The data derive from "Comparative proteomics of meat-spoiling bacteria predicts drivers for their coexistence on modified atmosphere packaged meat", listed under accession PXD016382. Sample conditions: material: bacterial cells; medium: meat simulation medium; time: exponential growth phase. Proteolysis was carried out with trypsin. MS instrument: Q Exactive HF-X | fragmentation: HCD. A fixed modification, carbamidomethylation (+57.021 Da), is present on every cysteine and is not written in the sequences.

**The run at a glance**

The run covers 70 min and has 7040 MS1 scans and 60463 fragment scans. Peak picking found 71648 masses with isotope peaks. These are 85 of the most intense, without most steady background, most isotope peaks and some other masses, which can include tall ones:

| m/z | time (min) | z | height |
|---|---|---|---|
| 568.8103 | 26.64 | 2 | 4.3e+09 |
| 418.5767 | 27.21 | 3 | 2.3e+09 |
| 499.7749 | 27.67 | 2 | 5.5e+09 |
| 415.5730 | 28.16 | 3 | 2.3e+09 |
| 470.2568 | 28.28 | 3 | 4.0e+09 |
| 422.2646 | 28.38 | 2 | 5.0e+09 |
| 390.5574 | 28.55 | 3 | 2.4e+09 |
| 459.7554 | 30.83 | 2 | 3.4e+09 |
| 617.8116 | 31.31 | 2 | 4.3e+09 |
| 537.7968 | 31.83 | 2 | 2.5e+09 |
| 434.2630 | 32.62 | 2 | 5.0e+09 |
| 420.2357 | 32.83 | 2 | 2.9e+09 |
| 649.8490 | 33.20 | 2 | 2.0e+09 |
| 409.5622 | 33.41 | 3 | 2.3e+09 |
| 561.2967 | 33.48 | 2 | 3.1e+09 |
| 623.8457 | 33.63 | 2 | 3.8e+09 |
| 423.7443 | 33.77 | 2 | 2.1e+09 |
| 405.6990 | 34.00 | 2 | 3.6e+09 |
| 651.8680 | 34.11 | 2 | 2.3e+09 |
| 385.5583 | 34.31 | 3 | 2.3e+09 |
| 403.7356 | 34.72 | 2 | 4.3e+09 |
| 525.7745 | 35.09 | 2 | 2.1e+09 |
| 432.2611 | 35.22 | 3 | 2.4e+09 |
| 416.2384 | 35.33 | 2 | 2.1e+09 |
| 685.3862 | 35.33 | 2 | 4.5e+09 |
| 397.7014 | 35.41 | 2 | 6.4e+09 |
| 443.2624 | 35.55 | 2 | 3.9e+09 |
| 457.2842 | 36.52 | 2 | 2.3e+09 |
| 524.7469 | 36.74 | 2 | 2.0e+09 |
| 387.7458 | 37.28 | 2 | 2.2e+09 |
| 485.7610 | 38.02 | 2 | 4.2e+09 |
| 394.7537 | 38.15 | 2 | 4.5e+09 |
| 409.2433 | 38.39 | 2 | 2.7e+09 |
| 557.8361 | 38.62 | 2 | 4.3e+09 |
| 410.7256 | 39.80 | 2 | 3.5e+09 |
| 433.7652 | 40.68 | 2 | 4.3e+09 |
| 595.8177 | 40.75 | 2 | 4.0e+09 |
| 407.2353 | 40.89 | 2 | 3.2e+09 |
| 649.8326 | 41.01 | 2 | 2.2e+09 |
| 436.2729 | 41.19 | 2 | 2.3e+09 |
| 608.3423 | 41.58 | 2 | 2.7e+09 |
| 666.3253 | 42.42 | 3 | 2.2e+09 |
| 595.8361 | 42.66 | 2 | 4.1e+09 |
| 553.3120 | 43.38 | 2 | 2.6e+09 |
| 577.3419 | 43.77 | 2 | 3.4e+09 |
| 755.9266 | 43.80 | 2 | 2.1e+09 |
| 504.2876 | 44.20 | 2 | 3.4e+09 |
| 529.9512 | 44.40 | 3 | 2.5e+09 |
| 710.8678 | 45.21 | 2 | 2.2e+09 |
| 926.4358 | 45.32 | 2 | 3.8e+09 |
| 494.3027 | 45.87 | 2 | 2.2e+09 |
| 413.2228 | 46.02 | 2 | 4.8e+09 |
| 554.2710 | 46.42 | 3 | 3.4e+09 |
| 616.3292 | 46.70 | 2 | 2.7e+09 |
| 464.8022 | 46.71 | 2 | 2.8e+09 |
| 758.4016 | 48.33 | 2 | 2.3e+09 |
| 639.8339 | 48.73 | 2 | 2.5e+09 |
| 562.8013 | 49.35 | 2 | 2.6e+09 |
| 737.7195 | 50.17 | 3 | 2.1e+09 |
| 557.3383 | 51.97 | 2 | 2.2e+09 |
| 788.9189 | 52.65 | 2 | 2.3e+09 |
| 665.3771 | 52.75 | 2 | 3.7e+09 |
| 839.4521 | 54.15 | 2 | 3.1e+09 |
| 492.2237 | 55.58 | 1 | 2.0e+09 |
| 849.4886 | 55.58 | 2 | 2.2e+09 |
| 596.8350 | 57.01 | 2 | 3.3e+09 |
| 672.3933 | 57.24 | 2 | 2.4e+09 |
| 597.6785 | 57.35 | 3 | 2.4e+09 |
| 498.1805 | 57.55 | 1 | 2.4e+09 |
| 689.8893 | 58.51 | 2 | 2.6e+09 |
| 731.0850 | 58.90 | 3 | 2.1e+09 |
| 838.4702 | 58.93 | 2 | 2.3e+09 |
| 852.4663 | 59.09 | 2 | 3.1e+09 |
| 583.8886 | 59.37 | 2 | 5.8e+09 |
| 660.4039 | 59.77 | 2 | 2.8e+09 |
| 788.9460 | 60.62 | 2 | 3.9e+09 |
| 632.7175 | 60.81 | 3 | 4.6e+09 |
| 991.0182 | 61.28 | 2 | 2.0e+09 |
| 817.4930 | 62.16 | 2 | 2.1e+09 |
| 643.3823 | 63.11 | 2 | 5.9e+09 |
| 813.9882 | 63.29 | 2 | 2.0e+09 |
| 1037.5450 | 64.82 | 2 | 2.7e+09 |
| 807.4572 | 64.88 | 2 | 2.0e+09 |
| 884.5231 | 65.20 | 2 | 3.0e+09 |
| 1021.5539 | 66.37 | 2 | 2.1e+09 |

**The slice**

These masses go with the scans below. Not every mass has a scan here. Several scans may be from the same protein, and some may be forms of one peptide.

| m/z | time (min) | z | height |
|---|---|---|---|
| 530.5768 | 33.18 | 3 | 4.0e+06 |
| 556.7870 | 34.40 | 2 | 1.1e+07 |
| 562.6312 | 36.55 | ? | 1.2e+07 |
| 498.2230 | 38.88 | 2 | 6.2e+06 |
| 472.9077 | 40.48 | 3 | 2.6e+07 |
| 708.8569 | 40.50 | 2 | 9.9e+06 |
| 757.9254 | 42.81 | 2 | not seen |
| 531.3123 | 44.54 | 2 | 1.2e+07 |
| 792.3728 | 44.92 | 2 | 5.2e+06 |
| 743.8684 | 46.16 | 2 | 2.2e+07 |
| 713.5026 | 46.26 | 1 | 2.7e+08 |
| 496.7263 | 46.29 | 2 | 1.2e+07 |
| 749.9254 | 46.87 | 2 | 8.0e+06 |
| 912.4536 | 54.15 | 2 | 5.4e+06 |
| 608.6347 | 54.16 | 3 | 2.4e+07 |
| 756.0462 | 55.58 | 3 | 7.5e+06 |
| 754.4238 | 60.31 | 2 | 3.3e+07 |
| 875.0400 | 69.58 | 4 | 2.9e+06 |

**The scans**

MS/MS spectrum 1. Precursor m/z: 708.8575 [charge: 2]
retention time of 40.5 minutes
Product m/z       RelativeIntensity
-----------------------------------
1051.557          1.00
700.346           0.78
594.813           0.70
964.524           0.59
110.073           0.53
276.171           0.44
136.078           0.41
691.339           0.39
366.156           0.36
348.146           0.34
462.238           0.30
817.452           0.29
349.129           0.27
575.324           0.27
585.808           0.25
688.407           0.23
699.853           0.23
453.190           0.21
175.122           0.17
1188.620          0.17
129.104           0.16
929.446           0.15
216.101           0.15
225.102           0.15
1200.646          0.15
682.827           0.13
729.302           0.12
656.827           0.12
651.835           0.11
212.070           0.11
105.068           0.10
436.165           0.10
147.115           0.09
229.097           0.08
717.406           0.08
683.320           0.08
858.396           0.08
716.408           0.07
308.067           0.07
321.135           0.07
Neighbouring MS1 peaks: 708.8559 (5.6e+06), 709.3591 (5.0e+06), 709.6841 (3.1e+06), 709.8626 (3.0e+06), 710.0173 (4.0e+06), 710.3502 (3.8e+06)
Ranked matches:
1. NNHSFEIIGETR, probability 0.99
Source protein: tRNA N6-adenosine threonylcarbamoyltransferase (tsaD, A0A1D2LWQ3)
Annotated peaks: 1051.557 = y9, 700.346 = precursor-NH3++, 594.813 = y10++, 964.524 = y8, 110.073 = immonium H, 276.171 = y2, 366.156 = b3, 348.146 = b3-H2O, 462.238 = y4, 817.452 = y7, 349.129 = b3-NH3, 575.324 = y5, 585.808 = y10-H2O++, 688.407 = y6, 699.853 = precursor-H2O++, 453.190 = b4, 175.122 = y1, 1188.620 = y10, 225.102 = internal HS, 729.302 = b6, 651.835 = y11++, 212.070 = b2-NH3, 436.165 = b4-NH3, 229.097 = b2

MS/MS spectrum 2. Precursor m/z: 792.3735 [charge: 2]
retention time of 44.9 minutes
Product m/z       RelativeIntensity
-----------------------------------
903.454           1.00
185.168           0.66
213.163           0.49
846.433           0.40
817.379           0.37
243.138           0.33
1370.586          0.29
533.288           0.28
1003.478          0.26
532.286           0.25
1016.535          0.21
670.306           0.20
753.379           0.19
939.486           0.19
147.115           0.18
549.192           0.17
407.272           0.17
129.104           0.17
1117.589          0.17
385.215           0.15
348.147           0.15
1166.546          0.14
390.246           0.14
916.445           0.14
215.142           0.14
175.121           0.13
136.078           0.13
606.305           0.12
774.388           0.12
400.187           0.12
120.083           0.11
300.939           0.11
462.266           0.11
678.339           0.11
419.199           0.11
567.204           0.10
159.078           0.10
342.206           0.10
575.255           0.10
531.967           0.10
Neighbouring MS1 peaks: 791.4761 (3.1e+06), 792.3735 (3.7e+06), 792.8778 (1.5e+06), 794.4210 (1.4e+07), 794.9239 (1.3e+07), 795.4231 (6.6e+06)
Ranked matches:
1. TGTGTYSVFGYQM[Oxidation]R, probability 0.99
Source protein: Thymidylate synthase (thyA, A0A1D2KV23)
Annotated peaks: 817.379 = y6, 1003.478 = y8, 670.306 = y5, 753.379 = y6-CH4SO, 939.486 = y8-CH4SO, 1166.546 = y9, 916.445 = y7, 175.121 = y1, 136.078 = immonium Y, 606.305 = y5-CH4SO, 400.187 = b5-H2O, 120.083 = immonium F, 159.078 = b2

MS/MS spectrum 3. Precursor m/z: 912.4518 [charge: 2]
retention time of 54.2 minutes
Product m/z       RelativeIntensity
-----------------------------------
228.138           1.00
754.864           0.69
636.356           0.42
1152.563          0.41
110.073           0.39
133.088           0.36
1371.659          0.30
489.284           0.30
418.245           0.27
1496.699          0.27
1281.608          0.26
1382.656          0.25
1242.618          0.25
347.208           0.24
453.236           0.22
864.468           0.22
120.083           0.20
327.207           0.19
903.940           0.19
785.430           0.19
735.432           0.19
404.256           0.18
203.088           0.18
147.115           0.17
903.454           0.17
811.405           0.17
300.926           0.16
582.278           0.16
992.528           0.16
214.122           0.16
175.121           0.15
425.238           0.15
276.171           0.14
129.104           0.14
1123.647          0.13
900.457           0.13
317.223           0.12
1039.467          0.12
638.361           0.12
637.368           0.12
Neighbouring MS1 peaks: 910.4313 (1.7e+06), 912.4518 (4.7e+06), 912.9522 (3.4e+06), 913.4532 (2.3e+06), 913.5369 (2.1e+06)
Ranked matches:
1. AMLHEDNLDFSFSGLK, probability 0.99
Source protein: tRNA N6-adenosine threonylcarbamoyltransferase (tsaD, A0A1D2LWQ3)
Annotated peaks: 754.864 = y13++, 110.073 = immonium H, 1371.659 = y12, 1242.618 = y11, 453.236 = b4, 120.083 = immonium F, 903.940 = precursor-NH3++, 785.430 = y7, 404.256 = y4, 203.088 = b2, 147.115 = y1, 811.405 = y14++, 582.278 = b5, 425.238 = a4, 129.104 = y1-H2O, 900.457 = y8, 317.223 = y3, 1039.467 = b9, 638.361 = y6

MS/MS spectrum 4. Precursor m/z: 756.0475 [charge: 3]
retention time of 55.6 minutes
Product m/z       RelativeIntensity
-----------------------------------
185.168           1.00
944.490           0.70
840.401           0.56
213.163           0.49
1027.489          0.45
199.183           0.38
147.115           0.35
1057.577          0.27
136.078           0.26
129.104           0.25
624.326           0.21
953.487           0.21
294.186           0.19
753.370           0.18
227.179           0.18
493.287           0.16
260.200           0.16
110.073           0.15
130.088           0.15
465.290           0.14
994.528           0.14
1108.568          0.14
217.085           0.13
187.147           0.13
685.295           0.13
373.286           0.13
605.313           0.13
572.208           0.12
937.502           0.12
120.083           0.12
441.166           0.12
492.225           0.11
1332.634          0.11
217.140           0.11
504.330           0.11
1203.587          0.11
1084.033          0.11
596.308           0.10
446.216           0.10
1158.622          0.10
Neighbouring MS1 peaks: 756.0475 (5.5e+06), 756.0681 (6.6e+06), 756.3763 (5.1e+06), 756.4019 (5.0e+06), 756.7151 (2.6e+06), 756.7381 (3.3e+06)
Ranked matches:
1. VLTDETFKESYLSEMAQFK, probability 0.99
Source protein: Thymidylate synthase (thyA, A0A1D2KV23)
Annotated peaks: 185.168 = a2, 840.401 = y7, 213.163 = b2, 1027.489 = y17++, 147.115 = y1, 136.078 = immonium Y, 129.104 = y1-H2O, 624.326 = y5, 953.487 = y8, 294.186 = y2, 753.370 = y6, 493.287 = y4, 130.088 = y1-NH3, 217.085 = internal TD, 120.083 = immonium F, 1332.634 = y11, 1203.587 = y10, 1084.033 = y18++

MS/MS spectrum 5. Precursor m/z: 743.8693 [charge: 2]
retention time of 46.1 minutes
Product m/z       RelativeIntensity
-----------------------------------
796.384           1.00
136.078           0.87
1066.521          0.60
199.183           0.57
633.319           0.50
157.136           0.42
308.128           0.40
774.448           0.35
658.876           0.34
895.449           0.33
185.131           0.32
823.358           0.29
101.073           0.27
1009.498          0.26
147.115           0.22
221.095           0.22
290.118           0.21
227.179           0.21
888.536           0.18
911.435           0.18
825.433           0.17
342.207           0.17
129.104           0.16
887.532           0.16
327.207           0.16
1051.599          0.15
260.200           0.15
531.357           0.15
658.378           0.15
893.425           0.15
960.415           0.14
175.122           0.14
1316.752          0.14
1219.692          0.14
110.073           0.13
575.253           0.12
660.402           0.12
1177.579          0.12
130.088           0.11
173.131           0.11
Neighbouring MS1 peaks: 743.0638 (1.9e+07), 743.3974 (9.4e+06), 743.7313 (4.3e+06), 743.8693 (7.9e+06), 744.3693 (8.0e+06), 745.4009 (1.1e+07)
Ranked matches:
1. YGSLGNVYGSQWR, probability 0.99
Source protein: Thymidylate synthase (thyA, A0A1D2KV23)
Annotated peaks: 796.384 = y6, 136.078 = immonium Y, 1066.521 = y9, 633.319 = y5, 308.128 = b3, 895.449 = y7, 101.073 = immonium Q, 1009.498 = y8, 221.095 = b2, 290.118 = b3-H2O, 911.435 = b9, 893.425 = b9-H2O, 175.122 = y1, 575.253 = b6-NH3

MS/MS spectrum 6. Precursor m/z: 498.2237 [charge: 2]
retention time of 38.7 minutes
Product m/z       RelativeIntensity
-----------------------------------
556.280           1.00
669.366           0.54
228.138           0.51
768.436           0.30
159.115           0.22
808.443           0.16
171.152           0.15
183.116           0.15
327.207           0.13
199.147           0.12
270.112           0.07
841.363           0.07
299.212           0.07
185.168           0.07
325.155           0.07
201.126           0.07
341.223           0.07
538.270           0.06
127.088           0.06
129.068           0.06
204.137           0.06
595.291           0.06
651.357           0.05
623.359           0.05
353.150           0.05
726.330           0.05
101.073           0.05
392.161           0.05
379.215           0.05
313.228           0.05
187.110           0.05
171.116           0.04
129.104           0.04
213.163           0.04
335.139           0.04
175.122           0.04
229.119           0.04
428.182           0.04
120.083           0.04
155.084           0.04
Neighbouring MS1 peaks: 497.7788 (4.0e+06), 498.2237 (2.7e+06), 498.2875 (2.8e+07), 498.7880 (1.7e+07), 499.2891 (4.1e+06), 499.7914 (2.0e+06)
Ranked matches:
1. GPDMTDFGR, probability 0.90
Source protein: Thymidylate synthase (thyA, A0A1D2KV23)
Annotated peaks: 270.112 = b3, 841.363 = y7, 127.088 = a2, 595.291 = y5, 726.330 = y6, 379.215 = y3, 175.122 = y1, 120.083 = immonium F, 155.084 = b2

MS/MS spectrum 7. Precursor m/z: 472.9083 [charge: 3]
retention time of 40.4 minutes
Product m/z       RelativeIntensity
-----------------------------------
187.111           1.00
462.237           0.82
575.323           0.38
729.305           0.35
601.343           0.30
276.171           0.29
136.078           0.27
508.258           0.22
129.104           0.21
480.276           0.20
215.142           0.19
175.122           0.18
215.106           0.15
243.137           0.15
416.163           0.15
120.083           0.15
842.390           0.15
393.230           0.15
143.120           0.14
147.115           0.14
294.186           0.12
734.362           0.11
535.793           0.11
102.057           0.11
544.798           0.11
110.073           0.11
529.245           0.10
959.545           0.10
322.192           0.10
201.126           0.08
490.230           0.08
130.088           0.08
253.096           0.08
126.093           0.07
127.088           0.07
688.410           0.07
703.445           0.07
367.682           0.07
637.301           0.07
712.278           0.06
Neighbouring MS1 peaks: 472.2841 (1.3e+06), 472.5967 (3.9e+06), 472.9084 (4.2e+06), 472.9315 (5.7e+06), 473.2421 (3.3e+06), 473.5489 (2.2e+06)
Same neutral mass as scan 1, in a different charge state and at about the same time. Shared peaks include scan 1's b6, y1, y2, y4, y5 and y6.
Ranked matches:
1. NNHSFEIIGETR, probability 0.90
Source protein: tRNA N6-adenosine threonylcarbamoyltransferase (tsaD, A0A1D2LWQ3)
Annotated peaks: 462.237 = y4, 575.323 = y5, 729.305 = b6, 276.171 = y2, 175.122 = y1, 120.083 = immonium F, 842.390 = b7, 102.057 = immonium E, 110.073 = immonium H, 688.410 = y6, 712.278 = b6-NH3

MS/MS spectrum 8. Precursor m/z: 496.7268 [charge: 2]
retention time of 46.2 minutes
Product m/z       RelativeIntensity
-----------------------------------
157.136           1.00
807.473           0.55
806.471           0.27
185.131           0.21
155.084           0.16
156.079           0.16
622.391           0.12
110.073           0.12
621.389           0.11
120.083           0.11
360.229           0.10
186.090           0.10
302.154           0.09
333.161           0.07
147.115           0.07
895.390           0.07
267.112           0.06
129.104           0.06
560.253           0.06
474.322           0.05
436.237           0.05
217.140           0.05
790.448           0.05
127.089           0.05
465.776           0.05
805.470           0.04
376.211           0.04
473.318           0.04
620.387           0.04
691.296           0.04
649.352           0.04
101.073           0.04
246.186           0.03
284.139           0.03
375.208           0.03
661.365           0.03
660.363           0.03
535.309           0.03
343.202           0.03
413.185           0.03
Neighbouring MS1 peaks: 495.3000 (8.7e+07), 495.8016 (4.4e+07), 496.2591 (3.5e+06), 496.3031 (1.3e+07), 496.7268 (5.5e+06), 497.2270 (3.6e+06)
Ranked matches:
1. PGFMFEQH, probability 0.99
Source protein: tRNA N6-adenosine threonylcarbamoyltransferase (tsaD, A0A1D2LWQ3)
Annotated peaks: 155.084 = b2, 156.079 = y1, 110.073 = immonium H, 120.083 = immonium F, 302.154 = b3, 895.390 = y7, 267.112 = y2-NH3, 560.253 = y4, 127.089 = a2, 691.296 = y5, 101.073 = immonium Q, 284.139 = y2, 413.185 = y3

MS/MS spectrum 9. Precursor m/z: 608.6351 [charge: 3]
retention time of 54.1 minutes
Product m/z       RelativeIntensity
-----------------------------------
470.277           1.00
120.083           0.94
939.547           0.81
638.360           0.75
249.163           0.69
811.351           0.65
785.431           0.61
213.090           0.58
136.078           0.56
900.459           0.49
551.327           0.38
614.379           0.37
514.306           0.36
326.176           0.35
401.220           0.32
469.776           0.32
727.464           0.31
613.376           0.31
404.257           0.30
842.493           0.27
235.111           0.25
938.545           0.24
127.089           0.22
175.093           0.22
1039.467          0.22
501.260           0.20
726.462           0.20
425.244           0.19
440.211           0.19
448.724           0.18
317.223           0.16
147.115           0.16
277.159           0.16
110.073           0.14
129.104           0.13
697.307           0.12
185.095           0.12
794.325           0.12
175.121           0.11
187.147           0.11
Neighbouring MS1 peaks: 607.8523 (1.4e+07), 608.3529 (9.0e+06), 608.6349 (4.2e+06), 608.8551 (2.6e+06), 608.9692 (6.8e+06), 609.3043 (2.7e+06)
Same neutral mass as scan 3, in a different charge state and at about the same time. Shared peaks include that scan's b9, y1, y3, y4, y6, y7 and y8.
Ranked matches:
1. AMLHEDNLDFSFSGLK, probability 0.99
Source protein: tRNA N6-adenosine threonylcarbamoyltransferase (tsaD, A0A1D2LWQ3)
Annotated peaks: 120.083 = immonium F, 638.360 = y6, 811.351 = b7, 785.431 = y7, 900.459 = y8, 551.327 = y5, 404.257 = y4, 175.093 = a2, 1039.467 = b9, 317.223 = y3, 147.115 = y1, 110.073 = immonium H, 129.104 = y1-H2O, 697.307 = b6, 794.325 = b7-NH3

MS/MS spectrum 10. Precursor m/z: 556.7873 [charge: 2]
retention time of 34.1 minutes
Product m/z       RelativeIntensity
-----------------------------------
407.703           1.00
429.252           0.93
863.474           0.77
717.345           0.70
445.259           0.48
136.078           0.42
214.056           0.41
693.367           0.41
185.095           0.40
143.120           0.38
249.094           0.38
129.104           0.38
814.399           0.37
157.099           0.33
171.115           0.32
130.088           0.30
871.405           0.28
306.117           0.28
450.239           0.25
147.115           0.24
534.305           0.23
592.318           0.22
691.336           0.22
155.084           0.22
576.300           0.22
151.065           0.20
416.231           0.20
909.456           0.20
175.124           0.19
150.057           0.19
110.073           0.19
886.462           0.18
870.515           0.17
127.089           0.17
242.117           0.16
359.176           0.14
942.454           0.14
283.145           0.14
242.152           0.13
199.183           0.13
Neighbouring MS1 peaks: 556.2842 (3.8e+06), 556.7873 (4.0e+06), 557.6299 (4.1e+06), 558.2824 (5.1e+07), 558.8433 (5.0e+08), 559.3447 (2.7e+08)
Ranked matches:
1. TM[Oxidation]GLTYPGGAK with an M+1 precursor, probability 0.99
Source protein: tRNA N6-adenosine threonylcarbamoyltransferase (tsaD, A0A1D2LWQ3)
Annotated peaks: 429.252 = y5, 863.474 = y9, 136.078 = immonium Y, 693.367 = y7, 185.095 = b2-CH4SO, 249.094 = b2, 129.104 = y1-H2O, 130.088 = y1-NH3, 306.117 = b3, 147.115 = y1, 592.318 = y6, 242.117 = b3-CH4SO, 283.145 = internal PGGA

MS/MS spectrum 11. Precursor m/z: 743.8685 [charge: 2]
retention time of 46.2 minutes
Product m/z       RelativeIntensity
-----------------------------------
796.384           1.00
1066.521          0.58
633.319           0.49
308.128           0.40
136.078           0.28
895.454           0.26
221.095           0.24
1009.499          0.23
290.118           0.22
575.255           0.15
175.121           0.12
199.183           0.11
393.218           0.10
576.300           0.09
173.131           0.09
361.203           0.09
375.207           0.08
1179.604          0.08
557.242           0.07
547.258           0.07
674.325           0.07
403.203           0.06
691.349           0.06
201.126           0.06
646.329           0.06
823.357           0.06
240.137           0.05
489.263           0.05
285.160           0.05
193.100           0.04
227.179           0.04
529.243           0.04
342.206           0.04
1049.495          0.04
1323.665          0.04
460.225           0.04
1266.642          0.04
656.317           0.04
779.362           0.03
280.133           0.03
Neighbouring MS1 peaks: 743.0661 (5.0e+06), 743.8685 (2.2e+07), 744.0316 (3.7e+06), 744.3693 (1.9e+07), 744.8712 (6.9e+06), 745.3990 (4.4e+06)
Same precursor as scan 5 and at about the same time. Shared peaks include that scan's b2, b3, y1, y5, y6, y7, y8 and y9.
Ranked matches:
1. YGSLGNVYGSQWR, probability 0.99
Source protein: Thymidylate synthase (thyA, A0A1D2KV23)
Annotated peaks: 796.384 = y6, 1066.521 = y9, 633.319 = y5, 308.128 = b3, 136.078 = immonium Y, 895.454 = y7, 221.095 = b2, 1009.499 = y8, 290.118 = b3-H2O, 575.255 = b6-NH3, 175.121 = y1, 576.300 = y4, 173.131 = internal SL-CO, 361.203 = y2, 1179.604 = y10, 674.325 = b7-NH3, 403.203 = b4-H2O, 691.349 = b7, 201.126 = internal SL, 489.263 = y3, 285.160 = internal LGN, 193.100 = a2, 1049.495 = y9-NH3, 1323.665 = y12, 460.225 = b5-H2O, 1266.642 = y11, 779.362 = y6-NH3, 280.133 = a3

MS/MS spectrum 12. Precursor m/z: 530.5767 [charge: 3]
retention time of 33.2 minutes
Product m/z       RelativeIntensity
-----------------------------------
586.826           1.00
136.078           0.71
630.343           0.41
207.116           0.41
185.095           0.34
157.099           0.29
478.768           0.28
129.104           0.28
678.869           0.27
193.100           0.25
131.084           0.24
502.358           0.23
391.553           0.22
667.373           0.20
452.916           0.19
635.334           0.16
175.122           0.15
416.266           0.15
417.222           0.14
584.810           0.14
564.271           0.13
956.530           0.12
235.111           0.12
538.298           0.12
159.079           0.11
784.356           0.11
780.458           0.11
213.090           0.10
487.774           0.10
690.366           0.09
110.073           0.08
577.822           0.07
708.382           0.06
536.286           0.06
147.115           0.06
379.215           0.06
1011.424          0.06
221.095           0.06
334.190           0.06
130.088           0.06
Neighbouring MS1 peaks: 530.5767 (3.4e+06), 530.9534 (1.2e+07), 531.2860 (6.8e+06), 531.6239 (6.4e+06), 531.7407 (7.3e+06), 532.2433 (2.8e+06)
Ranked matches:
1. SAEYKGPDM[Oxidation]TDFGR, probability 0.60
Source protein: Thymidylate synthase (thyA, A0A1D2KV23), if the peptide is right
Annotated peaks: 136.078 = immonium Y, 131.084 = a2, 159.079 = b2, 379.215 = y3, 1011.424 = y9

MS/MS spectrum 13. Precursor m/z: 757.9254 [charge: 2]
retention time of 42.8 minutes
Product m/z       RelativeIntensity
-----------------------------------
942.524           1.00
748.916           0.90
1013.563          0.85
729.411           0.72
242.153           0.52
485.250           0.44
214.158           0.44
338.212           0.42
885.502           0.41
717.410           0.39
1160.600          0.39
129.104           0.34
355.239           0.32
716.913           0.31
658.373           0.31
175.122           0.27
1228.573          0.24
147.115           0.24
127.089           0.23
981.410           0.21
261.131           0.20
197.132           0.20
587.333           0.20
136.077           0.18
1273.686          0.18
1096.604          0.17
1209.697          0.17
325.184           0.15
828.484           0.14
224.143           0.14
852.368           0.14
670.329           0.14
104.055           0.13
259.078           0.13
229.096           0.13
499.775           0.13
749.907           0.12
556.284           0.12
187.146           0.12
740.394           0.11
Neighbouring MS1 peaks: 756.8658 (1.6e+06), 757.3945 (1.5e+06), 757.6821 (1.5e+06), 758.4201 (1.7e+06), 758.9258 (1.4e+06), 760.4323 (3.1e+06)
Ranked matches:
1. QLLM[Oxidation]AGGVAANQGLR, probability 0.90
Source protein: tRNA N6-adenosine threonylcarbamoyltransferase (tsaD, A0A1D2LWQ3)
Annotated peaks: 942.524 = y10, 748.916 = precursor-H2O++, 1013.563 = y11, 729.411 = y7, 242.153 = b2, 485.250 = b4-NH3, 214.158 = a2, 338.212 = b3-NH3, 885.502 = y9, 1160.600 = y12, 355.239 = b3, 658.373 = y6, 175.122 = y1, 261.131 = internal LM[Oxidation], 587.333 = y5, 1273.686 = y13, 1096.604 = y12-CH4SO, 828.484 = y8, 224.143 = b2-H2O, 670.329 = b7-NH3, 104.055 = immonium M, 556.284 = b5-NH3

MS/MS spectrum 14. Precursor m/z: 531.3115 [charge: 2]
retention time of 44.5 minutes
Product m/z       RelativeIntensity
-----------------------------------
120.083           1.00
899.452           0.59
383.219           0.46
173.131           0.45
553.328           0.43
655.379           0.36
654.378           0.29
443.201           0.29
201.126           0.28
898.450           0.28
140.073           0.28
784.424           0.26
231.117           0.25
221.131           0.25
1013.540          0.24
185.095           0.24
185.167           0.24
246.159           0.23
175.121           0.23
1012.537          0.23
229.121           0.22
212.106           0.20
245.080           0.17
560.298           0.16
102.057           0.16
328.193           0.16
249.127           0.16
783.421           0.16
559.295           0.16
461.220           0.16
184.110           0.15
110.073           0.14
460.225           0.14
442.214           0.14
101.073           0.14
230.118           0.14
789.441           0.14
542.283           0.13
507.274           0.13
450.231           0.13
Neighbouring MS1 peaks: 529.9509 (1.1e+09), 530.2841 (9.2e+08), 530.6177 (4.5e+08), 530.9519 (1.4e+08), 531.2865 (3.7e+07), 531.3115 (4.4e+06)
Ranked matches:
1. TGLTVALTER with an M+1 precursor, probability 0.40
Source protein: tRNA N6-adenosine threonylcarbamoyltransferase (tsaD, A0A1D2LWQ3), if the peptide is right
Annotated peaks: 175.121 = y1, 789.441 = y7

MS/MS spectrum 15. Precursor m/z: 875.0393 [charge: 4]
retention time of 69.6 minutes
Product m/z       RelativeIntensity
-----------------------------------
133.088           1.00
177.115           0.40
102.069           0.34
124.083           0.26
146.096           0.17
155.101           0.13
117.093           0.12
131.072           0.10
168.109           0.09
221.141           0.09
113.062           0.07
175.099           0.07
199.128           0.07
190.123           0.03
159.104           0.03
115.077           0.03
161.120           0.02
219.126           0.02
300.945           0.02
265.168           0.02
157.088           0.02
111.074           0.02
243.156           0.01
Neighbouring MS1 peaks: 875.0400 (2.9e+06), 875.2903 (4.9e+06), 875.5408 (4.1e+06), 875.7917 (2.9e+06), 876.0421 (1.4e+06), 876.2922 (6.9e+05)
Ranked matches: no confident match

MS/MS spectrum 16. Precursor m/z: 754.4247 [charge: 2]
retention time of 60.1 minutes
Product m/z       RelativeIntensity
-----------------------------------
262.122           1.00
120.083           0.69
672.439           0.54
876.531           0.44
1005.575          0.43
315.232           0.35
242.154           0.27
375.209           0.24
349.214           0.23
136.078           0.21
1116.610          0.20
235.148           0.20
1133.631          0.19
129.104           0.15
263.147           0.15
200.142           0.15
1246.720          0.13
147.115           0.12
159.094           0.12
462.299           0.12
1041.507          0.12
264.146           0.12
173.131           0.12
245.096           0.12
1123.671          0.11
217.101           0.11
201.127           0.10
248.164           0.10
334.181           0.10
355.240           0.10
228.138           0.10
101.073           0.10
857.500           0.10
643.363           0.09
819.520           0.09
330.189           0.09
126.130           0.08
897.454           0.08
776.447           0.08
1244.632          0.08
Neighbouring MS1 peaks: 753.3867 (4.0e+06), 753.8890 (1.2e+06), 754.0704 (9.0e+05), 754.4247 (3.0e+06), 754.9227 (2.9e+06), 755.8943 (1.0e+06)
Ranked matches:
1. FNLQEGFPLLTTK, probability 0.99
Source protein: Thymidylate synthase (thyA, A0A1D2KV23)
Annotated peaks: 262.122 = b2, 120.083 = immonium F, 672.439 = y6, 876.531 = y8, 1005.575 = y9, 242.154 = internal LQ, 375.209 = b3, 349.214 = y3, 1116.610 = y10-NH3, 1133.631 = y10, 129.104 = y1-H2O, 200.142 = internal NL-CO, 1246.720 = y11, 147.115 = y1, 462.299 = y4, 245.096 = b2-NH3, 248.164 = y2, 228.138 = internal NL, 101.073 = immonium Q

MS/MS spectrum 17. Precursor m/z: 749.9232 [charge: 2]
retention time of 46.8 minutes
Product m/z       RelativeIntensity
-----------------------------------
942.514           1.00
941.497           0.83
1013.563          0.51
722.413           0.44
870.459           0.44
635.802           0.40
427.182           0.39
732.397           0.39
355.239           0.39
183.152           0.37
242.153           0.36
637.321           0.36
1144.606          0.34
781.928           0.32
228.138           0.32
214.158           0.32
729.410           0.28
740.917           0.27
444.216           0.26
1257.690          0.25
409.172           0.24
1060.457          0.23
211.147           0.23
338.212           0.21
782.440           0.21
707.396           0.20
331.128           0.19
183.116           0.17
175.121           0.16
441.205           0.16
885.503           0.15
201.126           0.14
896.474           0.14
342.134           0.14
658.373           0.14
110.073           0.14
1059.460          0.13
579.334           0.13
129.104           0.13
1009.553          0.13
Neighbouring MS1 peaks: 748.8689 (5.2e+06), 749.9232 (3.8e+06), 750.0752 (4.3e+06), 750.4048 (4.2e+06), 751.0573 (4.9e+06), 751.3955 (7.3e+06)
Against scan 13, the neutral mass is about 16.00 Da lighter. Shared peaks include that scan's b2, b3, y1, y6, y7, y9 and y11. Moved by the same mass: that scan's y12 to 1144.606, y13 to 1257.690.
Ranked matches:
1. QLLMAGGVAANQGLR, probability 0.99
Source protein: tRNA N6-adenosine threonylcarbamoyltransferase (tsaD, A0A1D2LWQ3)
Annotated peaks: 1013.563 = y11, 355.239 = b3, 242.153 = b2, 1144.606 = y12, 228.138 = internal GVA, 214.158 = a2, 729.410 = y7, 740.917 = precursor-H2O++, 1257.690 = y13, 338.212 = b3-NH3, 175.121 = y1, 885.503 = y9, 658.373 = y6
Apparently also in the isolation window: ISENIAYQYAVAR (2+, m/z 749.40): 201.126 = b2, 444.216 = b4, 579.334 = y5, 707.396 = y6, 870.459 = y7, 941.497 = y8

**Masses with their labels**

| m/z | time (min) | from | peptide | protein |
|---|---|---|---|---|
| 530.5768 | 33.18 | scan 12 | SAEYKGPDM[Oxidation]TDFGR (uncertain) | thyA, if the peptide is right |
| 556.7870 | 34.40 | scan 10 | TM[Oxidation]GLTYPGGAK with an M+1 precursor | tsaD |
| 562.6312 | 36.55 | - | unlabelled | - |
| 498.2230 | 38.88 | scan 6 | GPDMTDFGR | thyA |
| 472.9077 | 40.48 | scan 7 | NNHSFEIIGETR | tsaD |
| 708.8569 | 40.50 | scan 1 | NNHSFEIIGETR | tsaD |
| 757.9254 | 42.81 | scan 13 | QLLM[Oxidation]AGGVAANQGLR | tsaD |
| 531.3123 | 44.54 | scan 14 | TGLTVALTER with an M+1 precursor (only a guess) | tsaD, if the peptide is right |
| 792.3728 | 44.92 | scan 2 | TGTGTYSVFGYQM[Oxidation]R | thyA |
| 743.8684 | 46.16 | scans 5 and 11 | YGSLGNVYGSQWR | thyA |
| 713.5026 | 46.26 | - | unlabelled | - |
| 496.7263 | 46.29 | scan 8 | PGFMFEQH | tsaD |
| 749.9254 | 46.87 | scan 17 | QLLMAGGVAANQGLR | tsaD |
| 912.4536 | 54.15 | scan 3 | AMLHEDNLDFSFSGLK | tsaD |
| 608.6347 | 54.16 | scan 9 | AMLHEDNLDFSFSGLK | tsaD |
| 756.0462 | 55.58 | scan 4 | VLTDETFKESYLSEMAQFK | thyA |
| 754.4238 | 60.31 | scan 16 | FNLQEGFPLLTTK | thyA |
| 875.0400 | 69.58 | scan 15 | unlabelled | - |

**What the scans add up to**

- Scans 1, 3, 7, 8, 9, 10, 13 and 17: 5 peptides of tRNA N6-adenosine threonylcarbamoyltransferase (tsaD, A0A1D2LWQ3). These scans cover residues 150-161, 175-185, 202-217, 266-280 and 333-340 of its 340 residues. Scan 14 may belong here too.
- Scans 2, 4, 5, 6, 11 and 16: 5 peptides of Thymidylate synthase (thyA, A0A1D2KV23). These scans cover residues 27-53, 101-109, 111-129 and 142-154 of its 319 residues. Scan 12 may belong here too.